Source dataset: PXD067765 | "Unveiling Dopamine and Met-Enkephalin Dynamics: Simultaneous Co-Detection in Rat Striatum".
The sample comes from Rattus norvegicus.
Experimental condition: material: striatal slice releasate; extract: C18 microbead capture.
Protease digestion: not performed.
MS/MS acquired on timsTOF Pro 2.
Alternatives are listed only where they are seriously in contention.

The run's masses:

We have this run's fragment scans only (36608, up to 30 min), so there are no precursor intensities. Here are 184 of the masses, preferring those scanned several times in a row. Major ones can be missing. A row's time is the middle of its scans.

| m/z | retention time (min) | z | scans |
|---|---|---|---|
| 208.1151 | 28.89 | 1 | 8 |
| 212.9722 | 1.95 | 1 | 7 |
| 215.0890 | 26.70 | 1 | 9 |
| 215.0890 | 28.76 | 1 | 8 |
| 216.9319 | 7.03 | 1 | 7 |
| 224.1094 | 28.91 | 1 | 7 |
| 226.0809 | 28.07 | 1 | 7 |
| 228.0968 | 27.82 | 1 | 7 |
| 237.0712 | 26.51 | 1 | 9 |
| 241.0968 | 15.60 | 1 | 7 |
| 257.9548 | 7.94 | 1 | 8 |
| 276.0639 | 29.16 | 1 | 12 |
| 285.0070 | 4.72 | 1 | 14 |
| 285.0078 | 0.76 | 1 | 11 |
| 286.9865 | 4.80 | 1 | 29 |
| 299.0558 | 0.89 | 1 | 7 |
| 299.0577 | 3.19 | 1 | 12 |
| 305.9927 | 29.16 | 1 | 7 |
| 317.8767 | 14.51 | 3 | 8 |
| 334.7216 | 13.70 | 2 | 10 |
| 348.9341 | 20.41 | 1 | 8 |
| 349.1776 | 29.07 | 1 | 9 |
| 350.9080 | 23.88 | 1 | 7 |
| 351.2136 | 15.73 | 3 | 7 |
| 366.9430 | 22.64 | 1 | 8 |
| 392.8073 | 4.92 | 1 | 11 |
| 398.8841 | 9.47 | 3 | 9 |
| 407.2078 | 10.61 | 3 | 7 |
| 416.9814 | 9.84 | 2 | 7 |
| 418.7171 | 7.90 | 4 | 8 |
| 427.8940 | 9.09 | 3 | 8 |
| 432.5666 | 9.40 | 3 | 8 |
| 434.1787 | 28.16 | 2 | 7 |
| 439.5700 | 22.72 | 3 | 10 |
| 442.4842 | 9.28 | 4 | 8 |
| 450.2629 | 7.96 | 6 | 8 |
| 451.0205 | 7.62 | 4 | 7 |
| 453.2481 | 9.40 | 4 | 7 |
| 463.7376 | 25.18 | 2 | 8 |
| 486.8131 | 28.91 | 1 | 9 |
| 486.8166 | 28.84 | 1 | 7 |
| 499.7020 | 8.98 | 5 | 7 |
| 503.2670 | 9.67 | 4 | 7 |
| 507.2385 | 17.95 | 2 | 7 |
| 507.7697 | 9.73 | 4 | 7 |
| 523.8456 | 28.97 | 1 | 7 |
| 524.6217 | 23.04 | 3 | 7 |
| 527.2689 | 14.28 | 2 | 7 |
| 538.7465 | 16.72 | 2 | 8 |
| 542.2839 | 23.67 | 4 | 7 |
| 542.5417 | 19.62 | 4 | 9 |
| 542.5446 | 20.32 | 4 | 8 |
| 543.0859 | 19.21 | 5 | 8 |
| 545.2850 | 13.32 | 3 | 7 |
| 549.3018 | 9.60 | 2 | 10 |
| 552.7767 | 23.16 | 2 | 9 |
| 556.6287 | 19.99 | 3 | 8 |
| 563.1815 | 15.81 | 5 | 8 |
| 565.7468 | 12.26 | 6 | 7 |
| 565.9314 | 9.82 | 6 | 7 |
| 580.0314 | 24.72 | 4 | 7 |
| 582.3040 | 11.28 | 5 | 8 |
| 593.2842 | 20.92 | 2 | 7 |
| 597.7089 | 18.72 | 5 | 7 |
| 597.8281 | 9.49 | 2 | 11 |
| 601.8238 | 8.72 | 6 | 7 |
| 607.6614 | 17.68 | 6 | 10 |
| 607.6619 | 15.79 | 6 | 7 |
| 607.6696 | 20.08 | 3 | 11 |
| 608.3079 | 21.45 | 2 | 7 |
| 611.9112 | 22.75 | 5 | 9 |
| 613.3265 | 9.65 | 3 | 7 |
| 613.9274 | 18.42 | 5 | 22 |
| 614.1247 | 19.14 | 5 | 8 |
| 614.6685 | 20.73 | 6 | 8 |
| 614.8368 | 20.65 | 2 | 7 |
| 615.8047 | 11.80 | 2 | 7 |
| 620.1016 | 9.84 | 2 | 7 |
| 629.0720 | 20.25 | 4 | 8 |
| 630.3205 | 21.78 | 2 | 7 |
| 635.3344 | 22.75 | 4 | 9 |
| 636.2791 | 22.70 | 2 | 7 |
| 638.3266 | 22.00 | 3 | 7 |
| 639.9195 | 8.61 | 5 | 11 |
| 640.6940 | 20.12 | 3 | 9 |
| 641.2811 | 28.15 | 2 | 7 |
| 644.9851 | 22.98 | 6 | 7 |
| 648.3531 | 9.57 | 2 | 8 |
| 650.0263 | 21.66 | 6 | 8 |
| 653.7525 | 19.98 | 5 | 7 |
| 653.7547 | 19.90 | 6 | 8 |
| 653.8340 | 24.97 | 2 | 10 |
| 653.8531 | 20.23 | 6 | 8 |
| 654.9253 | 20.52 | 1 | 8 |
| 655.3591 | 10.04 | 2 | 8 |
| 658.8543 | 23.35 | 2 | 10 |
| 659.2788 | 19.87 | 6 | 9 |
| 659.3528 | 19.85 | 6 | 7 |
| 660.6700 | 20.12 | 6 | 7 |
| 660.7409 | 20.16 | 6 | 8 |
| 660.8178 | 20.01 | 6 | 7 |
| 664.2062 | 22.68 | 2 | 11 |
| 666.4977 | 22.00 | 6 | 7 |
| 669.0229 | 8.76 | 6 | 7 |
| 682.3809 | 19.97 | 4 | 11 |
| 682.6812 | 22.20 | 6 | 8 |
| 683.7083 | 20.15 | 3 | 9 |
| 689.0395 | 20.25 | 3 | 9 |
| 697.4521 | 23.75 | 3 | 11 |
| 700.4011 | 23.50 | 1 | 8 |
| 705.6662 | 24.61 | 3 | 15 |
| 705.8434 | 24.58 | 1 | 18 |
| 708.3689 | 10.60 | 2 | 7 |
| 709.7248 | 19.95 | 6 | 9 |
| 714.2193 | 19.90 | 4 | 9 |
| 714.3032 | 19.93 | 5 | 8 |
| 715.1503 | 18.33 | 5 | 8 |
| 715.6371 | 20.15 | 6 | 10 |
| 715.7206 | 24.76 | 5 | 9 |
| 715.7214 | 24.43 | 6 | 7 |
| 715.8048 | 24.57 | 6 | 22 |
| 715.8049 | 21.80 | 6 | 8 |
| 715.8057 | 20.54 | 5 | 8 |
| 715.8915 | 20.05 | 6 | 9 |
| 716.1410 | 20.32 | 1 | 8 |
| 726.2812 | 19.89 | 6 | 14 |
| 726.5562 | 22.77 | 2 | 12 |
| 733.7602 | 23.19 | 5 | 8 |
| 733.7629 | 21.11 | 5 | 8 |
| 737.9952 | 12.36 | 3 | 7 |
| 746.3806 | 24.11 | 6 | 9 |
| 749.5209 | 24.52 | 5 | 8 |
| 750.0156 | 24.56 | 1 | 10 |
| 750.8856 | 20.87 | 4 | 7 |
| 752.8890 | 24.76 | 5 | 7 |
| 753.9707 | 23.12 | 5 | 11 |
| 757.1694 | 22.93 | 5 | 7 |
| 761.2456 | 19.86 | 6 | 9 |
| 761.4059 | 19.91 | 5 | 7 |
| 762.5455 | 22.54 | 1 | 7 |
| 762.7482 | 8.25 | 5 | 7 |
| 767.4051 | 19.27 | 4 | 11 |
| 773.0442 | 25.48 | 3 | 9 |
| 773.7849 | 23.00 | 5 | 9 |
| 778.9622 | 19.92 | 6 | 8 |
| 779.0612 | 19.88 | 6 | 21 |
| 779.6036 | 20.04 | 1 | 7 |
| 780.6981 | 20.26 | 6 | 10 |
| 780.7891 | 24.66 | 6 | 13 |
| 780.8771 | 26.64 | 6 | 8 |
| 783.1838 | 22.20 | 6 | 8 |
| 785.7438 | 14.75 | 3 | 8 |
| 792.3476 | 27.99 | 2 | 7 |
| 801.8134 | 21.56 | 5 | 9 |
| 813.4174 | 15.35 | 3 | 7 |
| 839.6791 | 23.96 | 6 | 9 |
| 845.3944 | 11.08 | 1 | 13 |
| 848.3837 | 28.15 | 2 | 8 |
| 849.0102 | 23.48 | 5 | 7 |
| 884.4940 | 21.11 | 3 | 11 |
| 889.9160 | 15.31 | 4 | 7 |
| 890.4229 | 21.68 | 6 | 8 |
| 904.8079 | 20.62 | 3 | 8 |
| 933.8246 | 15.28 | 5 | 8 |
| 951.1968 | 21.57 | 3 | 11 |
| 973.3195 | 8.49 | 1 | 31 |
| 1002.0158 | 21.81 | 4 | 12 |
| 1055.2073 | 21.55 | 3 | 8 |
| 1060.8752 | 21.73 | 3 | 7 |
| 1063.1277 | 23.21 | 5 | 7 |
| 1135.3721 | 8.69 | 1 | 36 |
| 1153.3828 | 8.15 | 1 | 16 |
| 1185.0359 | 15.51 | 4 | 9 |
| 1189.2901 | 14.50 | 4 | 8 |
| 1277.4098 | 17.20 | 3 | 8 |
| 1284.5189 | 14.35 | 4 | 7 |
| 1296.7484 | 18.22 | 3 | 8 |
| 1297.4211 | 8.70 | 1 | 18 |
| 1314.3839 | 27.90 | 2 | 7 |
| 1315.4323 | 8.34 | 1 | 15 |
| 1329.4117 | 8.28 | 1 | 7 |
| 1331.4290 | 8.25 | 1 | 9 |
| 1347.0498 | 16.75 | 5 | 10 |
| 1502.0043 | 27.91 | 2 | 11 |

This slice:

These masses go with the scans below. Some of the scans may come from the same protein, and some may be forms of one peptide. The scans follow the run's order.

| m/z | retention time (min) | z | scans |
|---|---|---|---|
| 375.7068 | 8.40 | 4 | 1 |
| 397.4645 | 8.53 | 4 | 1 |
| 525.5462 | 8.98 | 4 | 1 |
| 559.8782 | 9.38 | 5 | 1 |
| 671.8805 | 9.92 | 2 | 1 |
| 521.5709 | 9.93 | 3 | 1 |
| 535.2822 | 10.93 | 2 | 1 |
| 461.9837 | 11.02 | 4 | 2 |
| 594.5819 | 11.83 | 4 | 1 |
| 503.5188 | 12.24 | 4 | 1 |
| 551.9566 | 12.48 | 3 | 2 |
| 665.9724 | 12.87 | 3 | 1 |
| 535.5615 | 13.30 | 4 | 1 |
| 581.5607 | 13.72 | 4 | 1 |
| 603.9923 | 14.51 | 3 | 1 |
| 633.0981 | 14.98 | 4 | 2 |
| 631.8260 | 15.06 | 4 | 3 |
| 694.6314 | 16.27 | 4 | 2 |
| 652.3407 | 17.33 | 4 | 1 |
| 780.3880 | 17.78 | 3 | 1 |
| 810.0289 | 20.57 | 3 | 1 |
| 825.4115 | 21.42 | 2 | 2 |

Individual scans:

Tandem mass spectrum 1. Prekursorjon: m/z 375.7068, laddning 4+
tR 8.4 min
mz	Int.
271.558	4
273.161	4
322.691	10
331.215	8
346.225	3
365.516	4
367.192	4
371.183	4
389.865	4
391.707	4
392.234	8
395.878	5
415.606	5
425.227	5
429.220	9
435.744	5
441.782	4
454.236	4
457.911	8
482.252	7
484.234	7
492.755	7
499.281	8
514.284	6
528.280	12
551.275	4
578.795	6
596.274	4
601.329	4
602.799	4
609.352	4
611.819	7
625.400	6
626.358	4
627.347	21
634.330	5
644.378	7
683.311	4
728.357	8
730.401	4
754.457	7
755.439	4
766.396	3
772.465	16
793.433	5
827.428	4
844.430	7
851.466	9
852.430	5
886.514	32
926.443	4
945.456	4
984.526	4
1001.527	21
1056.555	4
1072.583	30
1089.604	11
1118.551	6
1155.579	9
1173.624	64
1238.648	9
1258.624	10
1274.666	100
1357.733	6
Candidate: KPTTADNKVVDRR, almost certain, 99%
Explained peaks:
273.161,y(4)^2+
322.691,y(5)^2+
331.215,y(2)
371.183,int PTTA
429.220,y(3)-NH3
457.911,y(12)^3+
482.252,b(5)-NH3
492.755,y(8)-NH3^2+
499.281,b(5)
528.280,y(4)-NH3
578.795,y(10)-NH3^2+
626.358,y(5)-H2O
627.347,y(5)-NH3
644.378,y(5)
728.357,b(7)
754.457,y(6)-H2O
755.439,y(6)-NH3
772.465,y(6)
886.514,y(7)
984.526,y(8)-NH3
1001.527,y(8)
1072.583,y(9)
1173.624,y(10)
1274.666,y(11)

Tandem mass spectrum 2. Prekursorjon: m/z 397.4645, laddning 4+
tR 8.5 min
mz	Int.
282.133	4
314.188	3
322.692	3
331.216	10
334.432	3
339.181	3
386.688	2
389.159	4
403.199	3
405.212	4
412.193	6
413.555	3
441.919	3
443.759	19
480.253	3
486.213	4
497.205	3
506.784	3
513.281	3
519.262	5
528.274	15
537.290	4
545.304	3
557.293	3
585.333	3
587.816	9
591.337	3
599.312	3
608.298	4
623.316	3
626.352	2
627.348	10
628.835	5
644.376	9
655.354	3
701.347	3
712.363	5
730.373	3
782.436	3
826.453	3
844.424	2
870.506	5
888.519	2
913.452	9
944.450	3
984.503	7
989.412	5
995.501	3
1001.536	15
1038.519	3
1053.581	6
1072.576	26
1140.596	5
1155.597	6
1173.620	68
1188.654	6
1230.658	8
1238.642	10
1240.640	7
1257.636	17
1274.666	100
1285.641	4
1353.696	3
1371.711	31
Relative to scan 1, this peptide measures about 87.03 Da heavier. Recurring here: scan 1's y(2), y(5), y(5)^2+, y(8), y(9), y(10) and y(11).
Candidate: SKPTTADNKVVDRR, almost certain, 99%
Explained peaks:
314.188,y(2)-NH3
322.692,y(5)^2+
331.216,y(2)
389.159,int TTAD
443.759,y(7)^2+
486.213,int PTTAD
545.304,y(4)
627.348,y(5)-NH3
644.376,y(5)
984.503,y(8)-NH3
1001.536,y(8)
1072.576,y(9)
1173.620,y(10)
1257.636,y(11)-NH3
1274.666,y(11)
1353.696,y(12)-H2O
1371.711,y(12)

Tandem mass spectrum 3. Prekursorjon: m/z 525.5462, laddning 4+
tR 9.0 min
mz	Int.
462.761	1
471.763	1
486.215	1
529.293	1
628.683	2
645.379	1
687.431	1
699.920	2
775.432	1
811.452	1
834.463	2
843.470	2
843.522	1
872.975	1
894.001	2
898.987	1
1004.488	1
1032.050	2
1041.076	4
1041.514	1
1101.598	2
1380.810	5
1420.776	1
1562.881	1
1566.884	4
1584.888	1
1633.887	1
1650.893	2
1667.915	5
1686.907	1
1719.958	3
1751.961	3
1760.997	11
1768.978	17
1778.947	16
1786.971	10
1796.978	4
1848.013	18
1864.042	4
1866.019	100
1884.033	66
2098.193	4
Compared with scan 2, the neutral mass is about 512.33 Da heavier. Moved by the same mass, divided by the ion's charge: that scan's y(7)^2+ to 699.920 (y(11)^2+ here), y(9) to 1584.888 (y(13) here), y(11) to 1786.971 (y(15) here), y(12) to 1884.033 (y(16) here).
Candidate: SKPTTADNKVVDRRRIRS, highly likely, 90%
Explained peaks:
471.763,y(16)^4+
486.215,int PTTAD
628.683,y(16)^3+
687.431,y(5)
699.920,y(11)^2+
834.463,y(14)-H2O^2+
843.470,y(14)^2+
843.522,y(6)
894.001,y(15)^2+
1380.810,y(11)-H2O
1566.884,y(13)-H2O
1584.888,y(13)
1667.915,y(14)-H2O
1768.978,y(15)-H2O
1786.971,y(15)
1866.019,y(16)-H2O
1884.033,y(16)

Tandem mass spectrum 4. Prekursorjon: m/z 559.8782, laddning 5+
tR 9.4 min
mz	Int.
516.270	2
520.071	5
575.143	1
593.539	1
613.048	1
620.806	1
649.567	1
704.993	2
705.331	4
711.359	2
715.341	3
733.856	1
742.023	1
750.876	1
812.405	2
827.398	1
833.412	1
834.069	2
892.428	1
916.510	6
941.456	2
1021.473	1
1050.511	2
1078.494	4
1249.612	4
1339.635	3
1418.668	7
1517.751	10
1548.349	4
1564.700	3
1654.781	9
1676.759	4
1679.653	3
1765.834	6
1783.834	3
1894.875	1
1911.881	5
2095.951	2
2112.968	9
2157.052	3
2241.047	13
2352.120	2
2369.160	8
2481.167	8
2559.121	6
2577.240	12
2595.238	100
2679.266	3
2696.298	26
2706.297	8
Candidate: VTPEKKAEEEHVEEEDRRKKAEE, almost certain, 99%
Explained peaks:
516.270,y(8)^2+
704.993,y(17)^3+
705.331,y(17)^3+ 13C
750.876,y(12)-NH3^2+
833.412,y(20)^3+
892.428,y(14)^2+
916.510,y(7)
1021.473,y(16)^2+
1249.612,y(20)^2+
1339.635,y(22)-H2O^2+
1418.668,y(11)
1517.751,y(12)
1654.781,y(13)
1765.834,y(14)-H2O
1783.834,y(14)
1894.875,y(15)-H2O
2095.951,y(17)-NH3
2112.968,y(17)
2241.047,y(18)
2352.120,y(19)-NH3
2369.160,y(19)
2481.167,y(20)-NH3
2577.240,y(21)-H2O
2595.238,y(21)
2679.266,y(22)-NH3
2696.298,y(22)

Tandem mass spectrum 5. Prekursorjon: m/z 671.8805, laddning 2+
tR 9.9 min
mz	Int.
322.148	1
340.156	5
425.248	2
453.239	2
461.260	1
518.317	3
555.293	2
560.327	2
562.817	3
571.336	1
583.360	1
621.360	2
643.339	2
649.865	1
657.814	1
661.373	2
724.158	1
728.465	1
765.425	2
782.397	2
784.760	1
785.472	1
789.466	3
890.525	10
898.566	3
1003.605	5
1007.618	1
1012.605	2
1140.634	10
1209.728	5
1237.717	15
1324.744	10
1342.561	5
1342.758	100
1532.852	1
Candidate: TTHITKTVKGGIS, almost certain, 99%
Explained peaks:
322.148,b(3)-H2O
340.156,b(3)
425.248,a(4)
453.239,b(4)
461.260,y(5)
560.327,y(6)
562.817,b(11)^2+
621.360,y(12)^2+
661.373,y(7)
765.425,b(7)-H2O
789.466,y(8)
890.525,y(9)
1003.605,y(10)
1140.634,y(11)
1209.728,a(12)
1237.717,b(12)
1342.758,precursor

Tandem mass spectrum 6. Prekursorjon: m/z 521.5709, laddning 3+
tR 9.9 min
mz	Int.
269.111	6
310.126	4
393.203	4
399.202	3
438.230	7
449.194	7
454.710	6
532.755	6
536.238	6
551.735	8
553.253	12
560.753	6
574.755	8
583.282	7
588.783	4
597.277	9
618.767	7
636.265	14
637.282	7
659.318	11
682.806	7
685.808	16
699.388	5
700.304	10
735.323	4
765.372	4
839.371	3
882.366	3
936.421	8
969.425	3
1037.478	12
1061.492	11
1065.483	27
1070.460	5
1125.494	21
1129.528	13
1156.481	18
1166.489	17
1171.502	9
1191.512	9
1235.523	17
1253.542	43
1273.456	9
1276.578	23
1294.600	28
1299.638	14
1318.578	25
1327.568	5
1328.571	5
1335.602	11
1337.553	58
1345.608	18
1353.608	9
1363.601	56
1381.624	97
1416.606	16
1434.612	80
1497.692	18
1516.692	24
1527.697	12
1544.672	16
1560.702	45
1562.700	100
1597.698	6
Candidate: KPPDDKM[Oxidation]VHETSY, almost certain, 99%
Explained peaks:
269.111,y(2)
438.230,b(4)
532.755,b(9)^2+
536.238,b(5)-NH3
553.253,b(5)
597.277,b(10)^2+
636.265,y(5)
682.806,b(12)-NH3^2+
735.323,y(6)
882.366,y(7)
1061.492,y(9)-CH4SO
1125.494,y(9)
1276.578,b(11)-H2O
1294.600,b(11)
1337.553,y(11)
1363.601,b(12)-H2O
1381.624,b(12)
1416.606,y(12)-H2O
1434.612,y(12)
1562.700,precursor

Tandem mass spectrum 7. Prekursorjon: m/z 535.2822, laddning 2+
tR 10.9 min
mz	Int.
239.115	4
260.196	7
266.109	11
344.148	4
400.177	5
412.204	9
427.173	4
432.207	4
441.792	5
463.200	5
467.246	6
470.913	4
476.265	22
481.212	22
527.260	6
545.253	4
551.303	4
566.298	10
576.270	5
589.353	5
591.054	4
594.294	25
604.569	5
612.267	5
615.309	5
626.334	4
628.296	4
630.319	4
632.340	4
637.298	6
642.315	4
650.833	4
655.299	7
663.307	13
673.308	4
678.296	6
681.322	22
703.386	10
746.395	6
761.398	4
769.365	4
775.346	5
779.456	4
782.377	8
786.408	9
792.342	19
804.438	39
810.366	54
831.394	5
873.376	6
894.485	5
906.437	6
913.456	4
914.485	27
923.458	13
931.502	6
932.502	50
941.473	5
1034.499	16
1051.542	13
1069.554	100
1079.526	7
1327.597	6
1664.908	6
Candidate: HQTNISELK, almost certain, 99%
Explained peaks:
260.196,y(2)
344.148,int QTN
463.200,b(4)-H2O
476.265,y(4)
481.212,b(4)
566.298,a(5)
576.270,b(5)-H2O
589.353,y(5)
594.294,b(5)
663.307,b(6)-H2O
681.322,b(6)
703.386,y(6)
782.377,a(7)
786.408,y(7)-H2O
792.342,b(7)-H2O
804.438,y(7)
810.366,b(7)
906.437,b(8)-NH3
914.485,y(8)-H2O
923.458,b(8)
932.502,y(8)
1069.554,precursor

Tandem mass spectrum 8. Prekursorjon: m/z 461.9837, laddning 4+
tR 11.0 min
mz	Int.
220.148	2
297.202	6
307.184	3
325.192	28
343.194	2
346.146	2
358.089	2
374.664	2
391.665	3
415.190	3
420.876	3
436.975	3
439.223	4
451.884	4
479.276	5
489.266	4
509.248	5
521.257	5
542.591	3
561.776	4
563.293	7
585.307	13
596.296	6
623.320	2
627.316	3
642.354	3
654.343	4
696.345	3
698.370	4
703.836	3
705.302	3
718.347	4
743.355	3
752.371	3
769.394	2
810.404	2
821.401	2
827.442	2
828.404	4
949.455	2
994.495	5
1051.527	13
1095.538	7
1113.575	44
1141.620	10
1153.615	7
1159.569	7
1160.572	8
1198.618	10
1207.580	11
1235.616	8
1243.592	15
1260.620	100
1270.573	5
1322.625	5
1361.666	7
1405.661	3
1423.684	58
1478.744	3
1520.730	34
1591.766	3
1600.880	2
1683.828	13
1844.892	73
Candidate: RPAPYFERSSSKRYT, almost certain, 99%
Explained peaks:
297.202,a(3)
307.184,b(3)-H2O
325.192,b(3)
420.876,y(10)^3+
439.223,y(3)
509.248,b(8)^2+
585.307,b(5)
596.296,b(10)^2+
654.343,y(5)
703.836,b(12)^2+
752.371,y(12)-NH3^2+
810.404,y(7)-H2O
828.404,y(7)
1095.538,y(9)-H2O
1113.575,y(9)
1243.592,y(10)-NH3
1260.620,y(10)
1405.661,y(11)-H2O
1423.684,y(11)
1520.730,y(12)
1591.766,y(13)
1844.892,precursor

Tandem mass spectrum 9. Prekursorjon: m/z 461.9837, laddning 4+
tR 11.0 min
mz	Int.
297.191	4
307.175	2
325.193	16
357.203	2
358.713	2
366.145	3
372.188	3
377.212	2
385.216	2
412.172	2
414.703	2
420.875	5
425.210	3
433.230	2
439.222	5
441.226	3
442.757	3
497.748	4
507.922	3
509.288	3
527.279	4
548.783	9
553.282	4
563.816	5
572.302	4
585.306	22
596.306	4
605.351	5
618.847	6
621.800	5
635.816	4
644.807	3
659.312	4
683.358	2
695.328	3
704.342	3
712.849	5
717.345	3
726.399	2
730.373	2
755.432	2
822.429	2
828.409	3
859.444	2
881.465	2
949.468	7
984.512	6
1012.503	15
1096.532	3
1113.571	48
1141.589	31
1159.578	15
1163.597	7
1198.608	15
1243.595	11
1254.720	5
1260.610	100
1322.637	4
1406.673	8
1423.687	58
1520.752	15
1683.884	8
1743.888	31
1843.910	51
The same precursor as scan 8 and at about the same time. Shared peaks include scan 8's b(10)^2+, y(3), y(7), y(9), y(10), y(10)^3+, y(11) and y(12).
Candidate: RPAPYFERSSSKRYT, almost certain, 99%
Explained peaks:
297.191,a(3)
307.175,b(3)-H2O
325.193,b(3)
414.703,y(7)^2+
420.875,y(10)^3+
439.222,y(3)
585.306,b(5)
596.306,b(10)^2+
621.800,y(10)-H2O^2+
695.328,b(12)-NH3^2+
828.409,y(7)
984.512,y(8)
1096.532,y(9)-NH3
1113.571,y(9)
1243.595,y(10)-NH3
1260.610,y(10)
1406.673,b(12)
1423.687,y(11)
1520.752,y(12)

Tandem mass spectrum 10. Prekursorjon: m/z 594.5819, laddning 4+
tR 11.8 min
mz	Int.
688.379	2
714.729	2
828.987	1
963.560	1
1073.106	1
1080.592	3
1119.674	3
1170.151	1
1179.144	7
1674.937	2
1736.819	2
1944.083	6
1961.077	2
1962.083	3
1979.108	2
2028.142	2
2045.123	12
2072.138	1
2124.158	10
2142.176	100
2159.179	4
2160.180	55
Relative to scan 2, this peptide measures about 788.47 Da heavier. Shifted by that mass: scan 2's y(2) to 1119.674 (y(8) here), y(10) to 1962.083 (y(16) here), y(12) to 2160.180 (y(18) here).
Candidate: SKPTTADNKVVDRRRIRSLY, highly likely, 90%
Explained peaks:
688.379,y(17)^3+
828.987,y(13)-H2O^2+
1080.592,y(18)^2+
1119.674,y(8)
1944.083,y(16)-H2O
1962.083,y(16)
2045.123,y(17)-H2O
2142.176,y(18)-H2O
2160.180,y(18)

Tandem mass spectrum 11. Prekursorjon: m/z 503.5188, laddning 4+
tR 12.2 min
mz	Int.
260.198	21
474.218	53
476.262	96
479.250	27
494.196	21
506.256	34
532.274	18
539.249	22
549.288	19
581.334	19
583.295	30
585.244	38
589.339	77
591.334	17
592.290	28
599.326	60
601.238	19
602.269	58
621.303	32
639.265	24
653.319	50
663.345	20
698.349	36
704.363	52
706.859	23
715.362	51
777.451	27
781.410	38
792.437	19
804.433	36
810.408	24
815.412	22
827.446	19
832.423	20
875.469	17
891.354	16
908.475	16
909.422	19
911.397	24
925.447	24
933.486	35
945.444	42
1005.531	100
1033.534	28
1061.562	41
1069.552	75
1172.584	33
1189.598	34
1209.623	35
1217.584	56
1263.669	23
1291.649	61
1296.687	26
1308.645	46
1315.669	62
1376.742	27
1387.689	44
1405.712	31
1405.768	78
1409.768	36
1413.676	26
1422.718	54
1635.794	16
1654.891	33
Against scan 7, this peptide measures about 941.50 Da heavier. Shared peaks include scan 7's y(2), y(4), y(5) and y(7). Shifted by that mass: scan 7's b(4) to 1422.718 (b(12) here).
Candidate: KTQDELVKHQTNISELK, almost certain, 99%
Explained peaks:
260.198,y(2)
476.262,y(4)
585.244,b(5)-NH3
589.339,y(5)
599.326,y(10)^2+
602.269,b(5)
698.349,b(6)-NH3
715.362,b(6)
804.433,y(7)
827.446,y(14)^2+
933.486,y(16)-NH3^2+
1061.562,b(9)-H2O
1069.552,y(9)
1189.598,b(10)-H2O
1291.649,b(11)-NH3
1296.687,y(11)
1308.645,b(11)
1405.712,b(12)-NH3
1409.768,y(12)
1422.718,b(12)
1635.794,y(14)-H2O

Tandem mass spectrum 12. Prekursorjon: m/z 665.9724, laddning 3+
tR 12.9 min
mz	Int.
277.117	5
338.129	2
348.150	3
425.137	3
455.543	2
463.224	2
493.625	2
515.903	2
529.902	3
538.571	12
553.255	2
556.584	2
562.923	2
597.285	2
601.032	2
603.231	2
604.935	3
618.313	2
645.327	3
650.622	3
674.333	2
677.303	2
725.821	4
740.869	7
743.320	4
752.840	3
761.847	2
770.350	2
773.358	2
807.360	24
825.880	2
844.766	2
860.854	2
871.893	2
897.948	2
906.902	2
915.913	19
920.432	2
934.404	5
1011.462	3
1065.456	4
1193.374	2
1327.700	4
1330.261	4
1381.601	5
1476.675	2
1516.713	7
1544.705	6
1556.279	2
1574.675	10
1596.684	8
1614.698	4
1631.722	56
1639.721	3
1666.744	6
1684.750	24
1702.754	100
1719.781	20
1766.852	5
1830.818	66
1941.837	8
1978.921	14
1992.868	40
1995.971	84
Candidate: KPPDDKM[Oxidation]VHETSYSAQF, almost certain, 99%
Explained peaks:
277.117,y(2)-NH3
338.129,int SYS
348.150,y(3)-NH3
553.255,b(5)
597.285,b(10)^2+
603.231,int PDDKM[Oxidation]
807.360,b(14)-H2O^2+
906.902,b(16)-H2O^2+
915.913,b(16)^2+
934.404,y(16)^2+
1516.713,a(13)
1544.705,b(13)
1614.698,b(14)-NH3
1631.722,b(14)
1684.750,b(15)-H2O
1702.754,b(15)
1830.818,b(16)

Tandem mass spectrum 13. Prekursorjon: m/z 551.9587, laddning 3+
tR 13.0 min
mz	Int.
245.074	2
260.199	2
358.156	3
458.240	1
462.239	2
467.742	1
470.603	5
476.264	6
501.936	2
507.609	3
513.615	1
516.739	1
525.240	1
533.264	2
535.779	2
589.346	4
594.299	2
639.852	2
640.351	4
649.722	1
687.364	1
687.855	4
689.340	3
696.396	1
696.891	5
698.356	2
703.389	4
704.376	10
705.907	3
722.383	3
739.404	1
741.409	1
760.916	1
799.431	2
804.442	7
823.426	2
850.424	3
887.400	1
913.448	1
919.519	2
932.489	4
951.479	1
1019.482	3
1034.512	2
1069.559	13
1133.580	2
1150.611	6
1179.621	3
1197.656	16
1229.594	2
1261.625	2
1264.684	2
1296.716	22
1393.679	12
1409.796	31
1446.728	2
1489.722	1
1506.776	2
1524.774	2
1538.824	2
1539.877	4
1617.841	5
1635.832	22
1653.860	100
Compared with scan 11, this peptide measures about 357.19 Da lighter. Recurring here: scan 11's y(2), y(4), y(5), y(7), y(9), y(11) and y(12). Moved by the same mass: scan 11's b(5) to 245.074 (b(2) here).
Candidate: DELVKHQTNISELK, almost certain, 99%
Explained peaks:
245.074,b(2)
260.199,y(2)
358.156,b(3)
458.240,y(8)-NH3^2+
467.742,b(8)-NH3^2+
470.603,y(12)^3+
476.264,y(4)
513.615,y(13)^3+
533.264,b(9)^2+
589.346,y(5)
639.852,y(11)-H2O^2+
640.351,y(11)-NH3^2+
689.340,b(12)-NH3^2+
696.396,y(12)-H2O^2+
696.891,y(12)-NH3^2+
703.389,y(6)
704.376,b(6)-H2O
722.383,b(6)
760.916,y(13)-H2O^2+
804.442,y(7)
850.424,b(7)
932.489,y(8)
951.479,b(8)
1069.559,y(9)
1179.621,y(10)-H2O
1197.656,y(10)
1296.716,y(11)
1409.796,y(12)
1489.722,b(13)-H2O
1538.824,y(13)
1653.860,precursor

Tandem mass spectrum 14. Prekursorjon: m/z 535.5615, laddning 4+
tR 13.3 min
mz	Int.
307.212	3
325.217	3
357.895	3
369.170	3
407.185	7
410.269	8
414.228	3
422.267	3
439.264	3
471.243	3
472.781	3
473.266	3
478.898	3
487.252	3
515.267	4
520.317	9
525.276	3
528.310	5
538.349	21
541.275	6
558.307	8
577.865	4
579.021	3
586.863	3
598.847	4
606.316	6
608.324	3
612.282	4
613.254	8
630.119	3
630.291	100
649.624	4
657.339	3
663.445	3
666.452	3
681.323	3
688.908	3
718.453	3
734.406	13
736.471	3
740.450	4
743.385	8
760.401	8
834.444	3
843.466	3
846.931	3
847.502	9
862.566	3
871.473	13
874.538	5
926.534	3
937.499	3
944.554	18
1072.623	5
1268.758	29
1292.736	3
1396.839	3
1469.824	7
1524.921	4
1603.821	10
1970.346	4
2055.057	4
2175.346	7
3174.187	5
Candidate: RAWTDIKPVKPIKAKPQY, almost certain, 99%
Explained peaks:
325.217,int KPV
407.185,y(3)
410.269,int PIKA
414.228,b(3)
422.267,int PVKP
472.781,y(8)^2+
515.267,b(4)
525.276,b(9)-H2O^2+
528.310,y(9)-NH3^2+
577.865,y(10)-NH3^2+
606.316,y(5)
612.282,b(5)-H2O
613.254,b(5)-NH3
630.291,b(5)
663.445,int PVKPIK
734.406,y(6)
743.385,b(6)
843.466,a(7)
847.502,y(7)
871.473,b(7)
944.554,y(8)
1072.623,y(9)
1268.758,y(11)
1292.736,b(11)
1396.839,y(12)

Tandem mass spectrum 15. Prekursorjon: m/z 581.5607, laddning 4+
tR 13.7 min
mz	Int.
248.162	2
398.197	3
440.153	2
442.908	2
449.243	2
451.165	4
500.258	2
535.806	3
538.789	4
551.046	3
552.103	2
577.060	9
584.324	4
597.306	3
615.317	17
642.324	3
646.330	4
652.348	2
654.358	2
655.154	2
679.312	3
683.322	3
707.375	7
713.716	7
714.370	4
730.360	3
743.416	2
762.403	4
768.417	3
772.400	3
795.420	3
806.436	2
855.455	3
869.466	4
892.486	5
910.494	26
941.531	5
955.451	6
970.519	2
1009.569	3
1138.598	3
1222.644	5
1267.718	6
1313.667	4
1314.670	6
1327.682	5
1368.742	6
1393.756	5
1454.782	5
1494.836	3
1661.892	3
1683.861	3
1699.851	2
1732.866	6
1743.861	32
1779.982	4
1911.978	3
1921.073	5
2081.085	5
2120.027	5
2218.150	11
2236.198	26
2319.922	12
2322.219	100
Candidate: SPGGVKLETSTKEVPVVHTETK, almost certain, 99%
Explained peaks:
248.162,y(2)
398.197,b(5)
577.060,precursor-H2O^4+
584.324,b(12)-H2O^2+
597.306,y(5)-H2O
615.317,y(5)
707.375,b(14)^2+
713.716,y(20)^3+
714.370,y(6)
768.417,b(8)
795.420,y(7)-H2O
869.466,b(9)
892.486,y(8)-H2O
910.494,y(8)
1009.569,y(9)
1138.598,y(10)
1314.670,b(13)
1454.782,y(13)
1779.982,y(16)-H2O
2218.150,y(21)-H2O
2236.198,y(21)

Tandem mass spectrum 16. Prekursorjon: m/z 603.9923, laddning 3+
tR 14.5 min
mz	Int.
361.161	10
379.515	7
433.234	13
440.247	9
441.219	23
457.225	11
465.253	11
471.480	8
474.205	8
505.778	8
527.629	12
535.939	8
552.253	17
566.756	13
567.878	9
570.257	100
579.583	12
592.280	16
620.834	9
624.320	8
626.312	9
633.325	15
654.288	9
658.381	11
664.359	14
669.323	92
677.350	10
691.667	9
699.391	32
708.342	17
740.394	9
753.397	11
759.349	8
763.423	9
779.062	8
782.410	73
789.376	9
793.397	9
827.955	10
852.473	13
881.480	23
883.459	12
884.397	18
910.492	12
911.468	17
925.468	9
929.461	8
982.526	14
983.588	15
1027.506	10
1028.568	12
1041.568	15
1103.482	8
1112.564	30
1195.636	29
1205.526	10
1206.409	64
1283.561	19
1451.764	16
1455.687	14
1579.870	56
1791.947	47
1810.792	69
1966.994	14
Candidate: TEKVLQETVLVEERH, almost certain, 99%
Explained peaks:
440.247,b(4)-H2O
441.219,y(3)
465.253,b(8)^2+
505.778,b(9)-H2O^2+
552.253,y(4)-H2O
570.257,y(4)
620.834,b(11)^2+
669.323,y(5)
699.391,b(6)
782.410,y(6)
827.955,b(14)^2+
881.480,y(7)
911.468,b(8)-H2O
929.461,b(8)
982.526,y(8)
1028.568,b(9)
1451.764,y(12)
1579.870,y(13)

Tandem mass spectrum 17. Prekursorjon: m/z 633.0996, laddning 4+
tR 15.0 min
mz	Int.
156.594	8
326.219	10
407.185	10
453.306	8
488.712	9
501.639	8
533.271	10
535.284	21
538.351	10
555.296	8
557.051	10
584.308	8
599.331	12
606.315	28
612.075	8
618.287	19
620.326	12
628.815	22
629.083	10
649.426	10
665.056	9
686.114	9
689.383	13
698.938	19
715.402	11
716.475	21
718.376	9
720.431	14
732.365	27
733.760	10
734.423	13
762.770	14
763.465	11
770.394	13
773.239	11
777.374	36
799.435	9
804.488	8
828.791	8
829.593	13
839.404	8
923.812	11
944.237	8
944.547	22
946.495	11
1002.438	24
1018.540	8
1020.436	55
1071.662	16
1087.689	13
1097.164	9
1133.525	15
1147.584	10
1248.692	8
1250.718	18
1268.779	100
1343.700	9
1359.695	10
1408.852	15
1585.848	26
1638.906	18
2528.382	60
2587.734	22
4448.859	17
Against scan 14, the neutral mass is about 390.15 Da heavier. Recurring here: scan 14's y(3), y(5), y(6), y(8) and y(11). Moved by the same mass: that scan's b(5) to 1020.436 (b(8) here), b(6) to 1133.525 (b(9) here).
Candidate: NEFRAWTDIKPVKPIKAKPQY, almost certain, 99%
Explained peaks:
407.185,y(3)
535.284,y(4)
599.331,b(15)^3+
606.315,y(5)
618.287,b(5)
698.938,y(12)^2+
734.423,y(6)
762.770,y(19)^3+
804.488,y(14)-NH3^2+
944.547,y(8)
1002.438,b(8)-H2O
1020.436,b(8)
1133.525,b(9)
1268.779,y(11)
1585.848,b(13)

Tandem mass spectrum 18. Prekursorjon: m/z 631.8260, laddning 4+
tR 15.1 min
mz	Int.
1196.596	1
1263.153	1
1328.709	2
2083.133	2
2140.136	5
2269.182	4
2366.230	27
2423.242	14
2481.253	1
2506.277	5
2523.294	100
Candidate: TGPEGGKGRAVADALNRQIREEVT, highly likely, 90%
Explained peaks:
1196.596,b(13)
1328.709,y(11)
2083.133,y(19)
2140.136,y(20)
2269.182,y(21)
2366.230,y(22)
2423.242,y(23)

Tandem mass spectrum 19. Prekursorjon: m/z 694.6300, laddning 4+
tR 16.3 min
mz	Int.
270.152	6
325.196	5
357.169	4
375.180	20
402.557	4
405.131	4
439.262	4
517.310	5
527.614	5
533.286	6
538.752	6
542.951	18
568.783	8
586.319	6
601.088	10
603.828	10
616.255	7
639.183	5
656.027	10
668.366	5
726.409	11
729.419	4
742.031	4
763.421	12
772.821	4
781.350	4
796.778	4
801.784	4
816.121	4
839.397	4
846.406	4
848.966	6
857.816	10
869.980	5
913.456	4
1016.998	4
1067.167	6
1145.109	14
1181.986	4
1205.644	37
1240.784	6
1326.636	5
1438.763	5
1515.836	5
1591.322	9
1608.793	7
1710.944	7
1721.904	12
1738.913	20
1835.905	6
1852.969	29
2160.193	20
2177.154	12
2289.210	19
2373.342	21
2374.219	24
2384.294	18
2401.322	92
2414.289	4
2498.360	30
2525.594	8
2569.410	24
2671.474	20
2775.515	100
Candidate: RAWPLPRRGDHPWIPKPVQIPATS, highly likely, 90%
Explained peaks:
357.169,y(4)-H2O
375.180,y(4)
402.557,b(10)^3+
439.262,b(7)^2+
517.310,b(8)^2+
763.421,b(19)^3+
869.980,b(14)^2+
1205.644,b(10)
1608.793,b(13)-NH3
1710.944,a(14)
1721.904,b(14)-NH3
1738.913,b(14)
2160.193,b(18)
2373.342,a(20)
2384.294,b(20)-NH3
2401.322,b(20)
2498.360,b(21)
2569.410,b(22)
2775.515,precursor

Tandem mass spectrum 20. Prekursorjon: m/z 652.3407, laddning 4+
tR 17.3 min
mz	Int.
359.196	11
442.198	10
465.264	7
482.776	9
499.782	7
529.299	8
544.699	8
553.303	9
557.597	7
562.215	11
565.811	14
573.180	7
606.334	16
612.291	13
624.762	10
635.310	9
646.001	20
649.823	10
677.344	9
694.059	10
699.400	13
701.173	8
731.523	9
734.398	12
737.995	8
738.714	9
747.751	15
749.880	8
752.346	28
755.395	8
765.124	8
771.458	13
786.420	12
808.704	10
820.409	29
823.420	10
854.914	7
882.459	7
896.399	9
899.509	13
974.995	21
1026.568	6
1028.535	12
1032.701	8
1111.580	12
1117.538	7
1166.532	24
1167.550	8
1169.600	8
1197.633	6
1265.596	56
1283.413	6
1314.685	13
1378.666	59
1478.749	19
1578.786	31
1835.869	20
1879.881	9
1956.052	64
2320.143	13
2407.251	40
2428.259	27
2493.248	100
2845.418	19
Candidate: LSTEKVLQETVLVEERHVM[Oxidation]NVH, highly likely, 90%
Explained peaks:
606.334,b(11)-NH3^2+
752.346,y(6)
771.458,b(7)
882.459,b(8)-NH3
899.509,b(8)
974.995,y(16)^2+
1028.535,b(9)
1111.580,b(10)-H2O
1166.532,y(9)
1167.550,y(9) 13C
1265.596,y(10)
1314.685,y(11)-CH4SO
1378.666,y(11)
1578.786,y(13)
1835.869,y(15)
2493.248,y(21)

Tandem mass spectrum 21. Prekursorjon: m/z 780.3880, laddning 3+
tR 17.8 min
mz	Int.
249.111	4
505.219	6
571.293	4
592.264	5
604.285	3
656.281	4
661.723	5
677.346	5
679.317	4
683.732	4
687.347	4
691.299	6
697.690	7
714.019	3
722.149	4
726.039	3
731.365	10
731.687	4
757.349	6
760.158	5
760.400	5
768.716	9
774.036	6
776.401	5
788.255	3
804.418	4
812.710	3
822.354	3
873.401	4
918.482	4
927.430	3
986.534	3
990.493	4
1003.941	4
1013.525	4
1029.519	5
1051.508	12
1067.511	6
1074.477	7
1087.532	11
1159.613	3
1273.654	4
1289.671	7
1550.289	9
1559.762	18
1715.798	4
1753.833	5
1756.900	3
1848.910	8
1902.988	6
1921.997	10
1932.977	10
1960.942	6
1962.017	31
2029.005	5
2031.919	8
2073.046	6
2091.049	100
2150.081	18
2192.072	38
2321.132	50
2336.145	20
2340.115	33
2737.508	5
Candidate: STTQSWVQKLETKTETIETE, almost certain, 99%
Explained peaks:
249.111,y(2)
505.219,b(5)
571.293,b(10)-H2O^2+
592.264,y(5)
691.299,b(6)
822.354,y(7)
1029.519,b(9)-NH3
1051.508,y(9)
1067.511,y(18)-NH3^2+
1087.532,b(19)-H2O^2+
1159.613,b(10)
1848.910,b(16)
1921.997,y(16)
1962.017,b(17)
2073.046,b(18)-H2O
2091.049,b(18)
2192.072,b(19)

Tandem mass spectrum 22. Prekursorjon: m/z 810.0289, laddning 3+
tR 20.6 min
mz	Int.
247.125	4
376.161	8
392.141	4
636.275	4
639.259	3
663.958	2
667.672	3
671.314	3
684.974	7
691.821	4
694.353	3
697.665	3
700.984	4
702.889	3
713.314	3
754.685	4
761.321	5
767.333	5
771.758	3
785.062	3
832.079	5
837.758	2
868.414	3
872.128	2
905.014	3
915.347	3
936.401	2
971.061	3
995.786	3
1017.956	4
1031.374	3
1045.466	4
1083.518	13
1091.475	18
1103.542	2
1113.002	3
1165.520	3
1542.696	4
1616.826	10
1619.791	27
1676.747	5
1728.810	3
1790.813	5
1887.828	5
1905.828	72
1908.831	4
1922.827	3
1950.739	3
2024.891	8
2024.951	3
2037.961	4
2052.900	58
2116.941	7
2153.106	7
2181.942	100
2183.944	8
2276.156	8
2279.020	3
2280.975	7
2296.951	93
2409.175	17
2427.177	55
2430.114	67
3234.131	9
Candidate: M[Oxidation]DLAANEKAVHADFFNDFEDL, almost certain, 99%
Explained peaks:
247.125,y(2)
376.161,b(3)
392.141,int DFE
684.974,y(18)^3+
691.821,b(13)^2+
761.321,b(7)
1017.956,b(18)-H2O^2+
1083.518,y(19)^2+
1091.475,b(19)^2+
1676.747,b(15)
1790.813,b(16)
1887.828,b(17)-H2O
1905.828,b(17)
2024.891,a(18)
2052.900,b(18)
2181.942,b(19)
2279.020,b(20)-H2O
2280.975,y(20)
2296.951,b(20)

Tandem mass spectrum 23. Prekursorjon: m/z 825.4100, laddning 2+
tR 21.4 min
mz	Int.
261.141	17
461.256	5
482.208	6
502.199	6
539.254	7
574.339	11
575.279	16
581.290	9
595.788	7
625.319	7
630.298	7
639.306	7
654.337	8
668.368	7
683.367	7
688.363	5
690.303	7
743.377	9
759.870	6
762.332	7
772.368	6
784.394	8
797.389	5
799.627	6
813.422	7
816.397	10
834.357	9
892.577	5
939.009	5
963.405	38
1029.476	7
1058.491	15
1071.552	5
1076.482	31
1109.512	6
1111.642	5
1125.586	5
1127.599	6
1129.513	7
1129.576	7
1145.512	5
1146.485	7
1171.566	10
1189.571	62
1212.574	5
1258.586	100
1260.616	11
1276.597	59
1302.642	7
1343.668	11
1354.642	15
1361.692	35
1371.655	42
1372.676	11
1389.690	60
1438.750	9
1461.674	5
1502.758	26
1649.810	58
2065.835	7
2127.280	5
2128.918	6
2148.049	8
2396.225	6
Candidate: GEKLM[Oxidation]DGSEILSLLE, almost certain, 99%
Explained peaks:
261.141,y(2)
461.256,y(4)
482.208,b(9)^2+
574.339,y(5)
575.279,b(5)
630.298,b(12)-NH3^2+
690.303,b(6)
743.377,b(14)-NH3^2+
816.397,precursor-H2O^2+
834.357,b(8)
963.405,b(9)
1076.482,b(10)
1171.566,b(11)-H2O
1189.571,b(11)
1258.586,b(12)-H2O
1276.597,b(12)
1361.692,a(13)
1371.655,b(13)-H2O
1372.676,b(13)-NH3
1389.690,b(13)
1438.750,b(14)-CH4SO
1502.758,b(14)
1649.810,precursor

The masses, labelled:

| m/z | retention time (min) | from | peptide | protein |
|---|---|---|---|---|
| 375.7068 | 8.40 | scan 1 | KPTTADNKVVDRR | Map6 |
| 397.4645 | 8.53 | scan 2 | SKPTTADNKVVDRR | Map6 |
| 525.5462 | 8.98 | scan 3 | SKPTTADNKVVDRRRIRS | Map6 |
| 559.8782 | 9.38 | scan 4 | VTPEKKAEEEHVEEEDRRKKAEE | Epb41l3 |
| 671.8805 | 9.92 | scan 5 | TTHITKTVKGGIS | Epb41l3 |
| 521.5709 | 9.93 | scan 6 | KPPDDKM[Oxidation]VHETSY | Map6 |
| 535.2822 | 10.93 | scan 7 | HQTNISELK | Epb41l3 |
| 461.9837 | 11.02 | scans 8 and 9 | RPAPYFERSSSKRYT | Epb41l3 |
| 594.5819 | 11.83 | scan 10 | SKPTTADNKVVDRRRIRSLY | Map6 |
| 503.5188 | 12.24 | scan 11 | KTQDELVKHQTNISELK | Epb41l3 |
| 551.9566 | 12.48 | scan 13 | DELVKHQTNISELK | Epb41l3 |
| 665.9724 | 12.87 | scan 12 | KPPDDKM[Oxidation]VHETSYSAQF | Map6 |
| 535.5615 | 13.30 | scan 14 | RAWTDIKPVKPIKAKPQY | Map6 |
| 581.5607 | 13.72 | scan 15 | SPGGVKLETSTKEVPVVHTETK | Epb41l3 |
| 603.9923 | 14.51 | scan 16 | TEKVLQETVLVEERH | Epb41l3 |
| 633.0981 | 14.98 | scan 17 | NEFRAWTDIKPVKPIKAKPQY | Map6 |
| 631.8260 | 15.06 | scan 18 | TGPEGGKGRAVADALNRQIREEVT | Map6 |
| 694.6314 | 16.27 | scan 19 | RAWPLPRRGDHPWIPKPVQIPATS | Map6 |
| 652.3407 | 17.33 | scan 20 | LSTEKVLQETVLVEERHVM[Oxidation]NVH | Epb41l3 |
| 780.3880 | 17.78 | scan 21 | STTQSWVQKLETKTETIETE | Epb41l3 |
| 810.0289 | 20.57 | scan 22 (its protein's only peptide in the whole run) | M[Oxidation]DLAANEKAVHADFFNDFEDL | Cops9 (rests on one peptide) |
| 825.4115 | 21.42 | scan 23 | GEKLM[Oxidation]DGSEILSLLE | Epb41l3 |

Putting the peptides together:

- Scans 1, 2, 3, 6, 10, 12, 14, 17, 18 and 19: 10 peptides of Microtubule-associated protein 6 (Map6, Q63560). These scans cover residues 159-182, 446-469, 478-515 and 520-539 of its 952 residues.
- Scans 4, 5, 7, 8, 9, 11, 13, 15, 16, 20, 21 and 23: 11 peptides of Erythrocyte membrane protein band 4.1-like 3 (Epb41l3, A6KF70). These scans cover residues 428-442, 489-511, 739-755, 805-819, 833-852, 862-883, 980-1001 and 1037-1049 of its 1105 residues.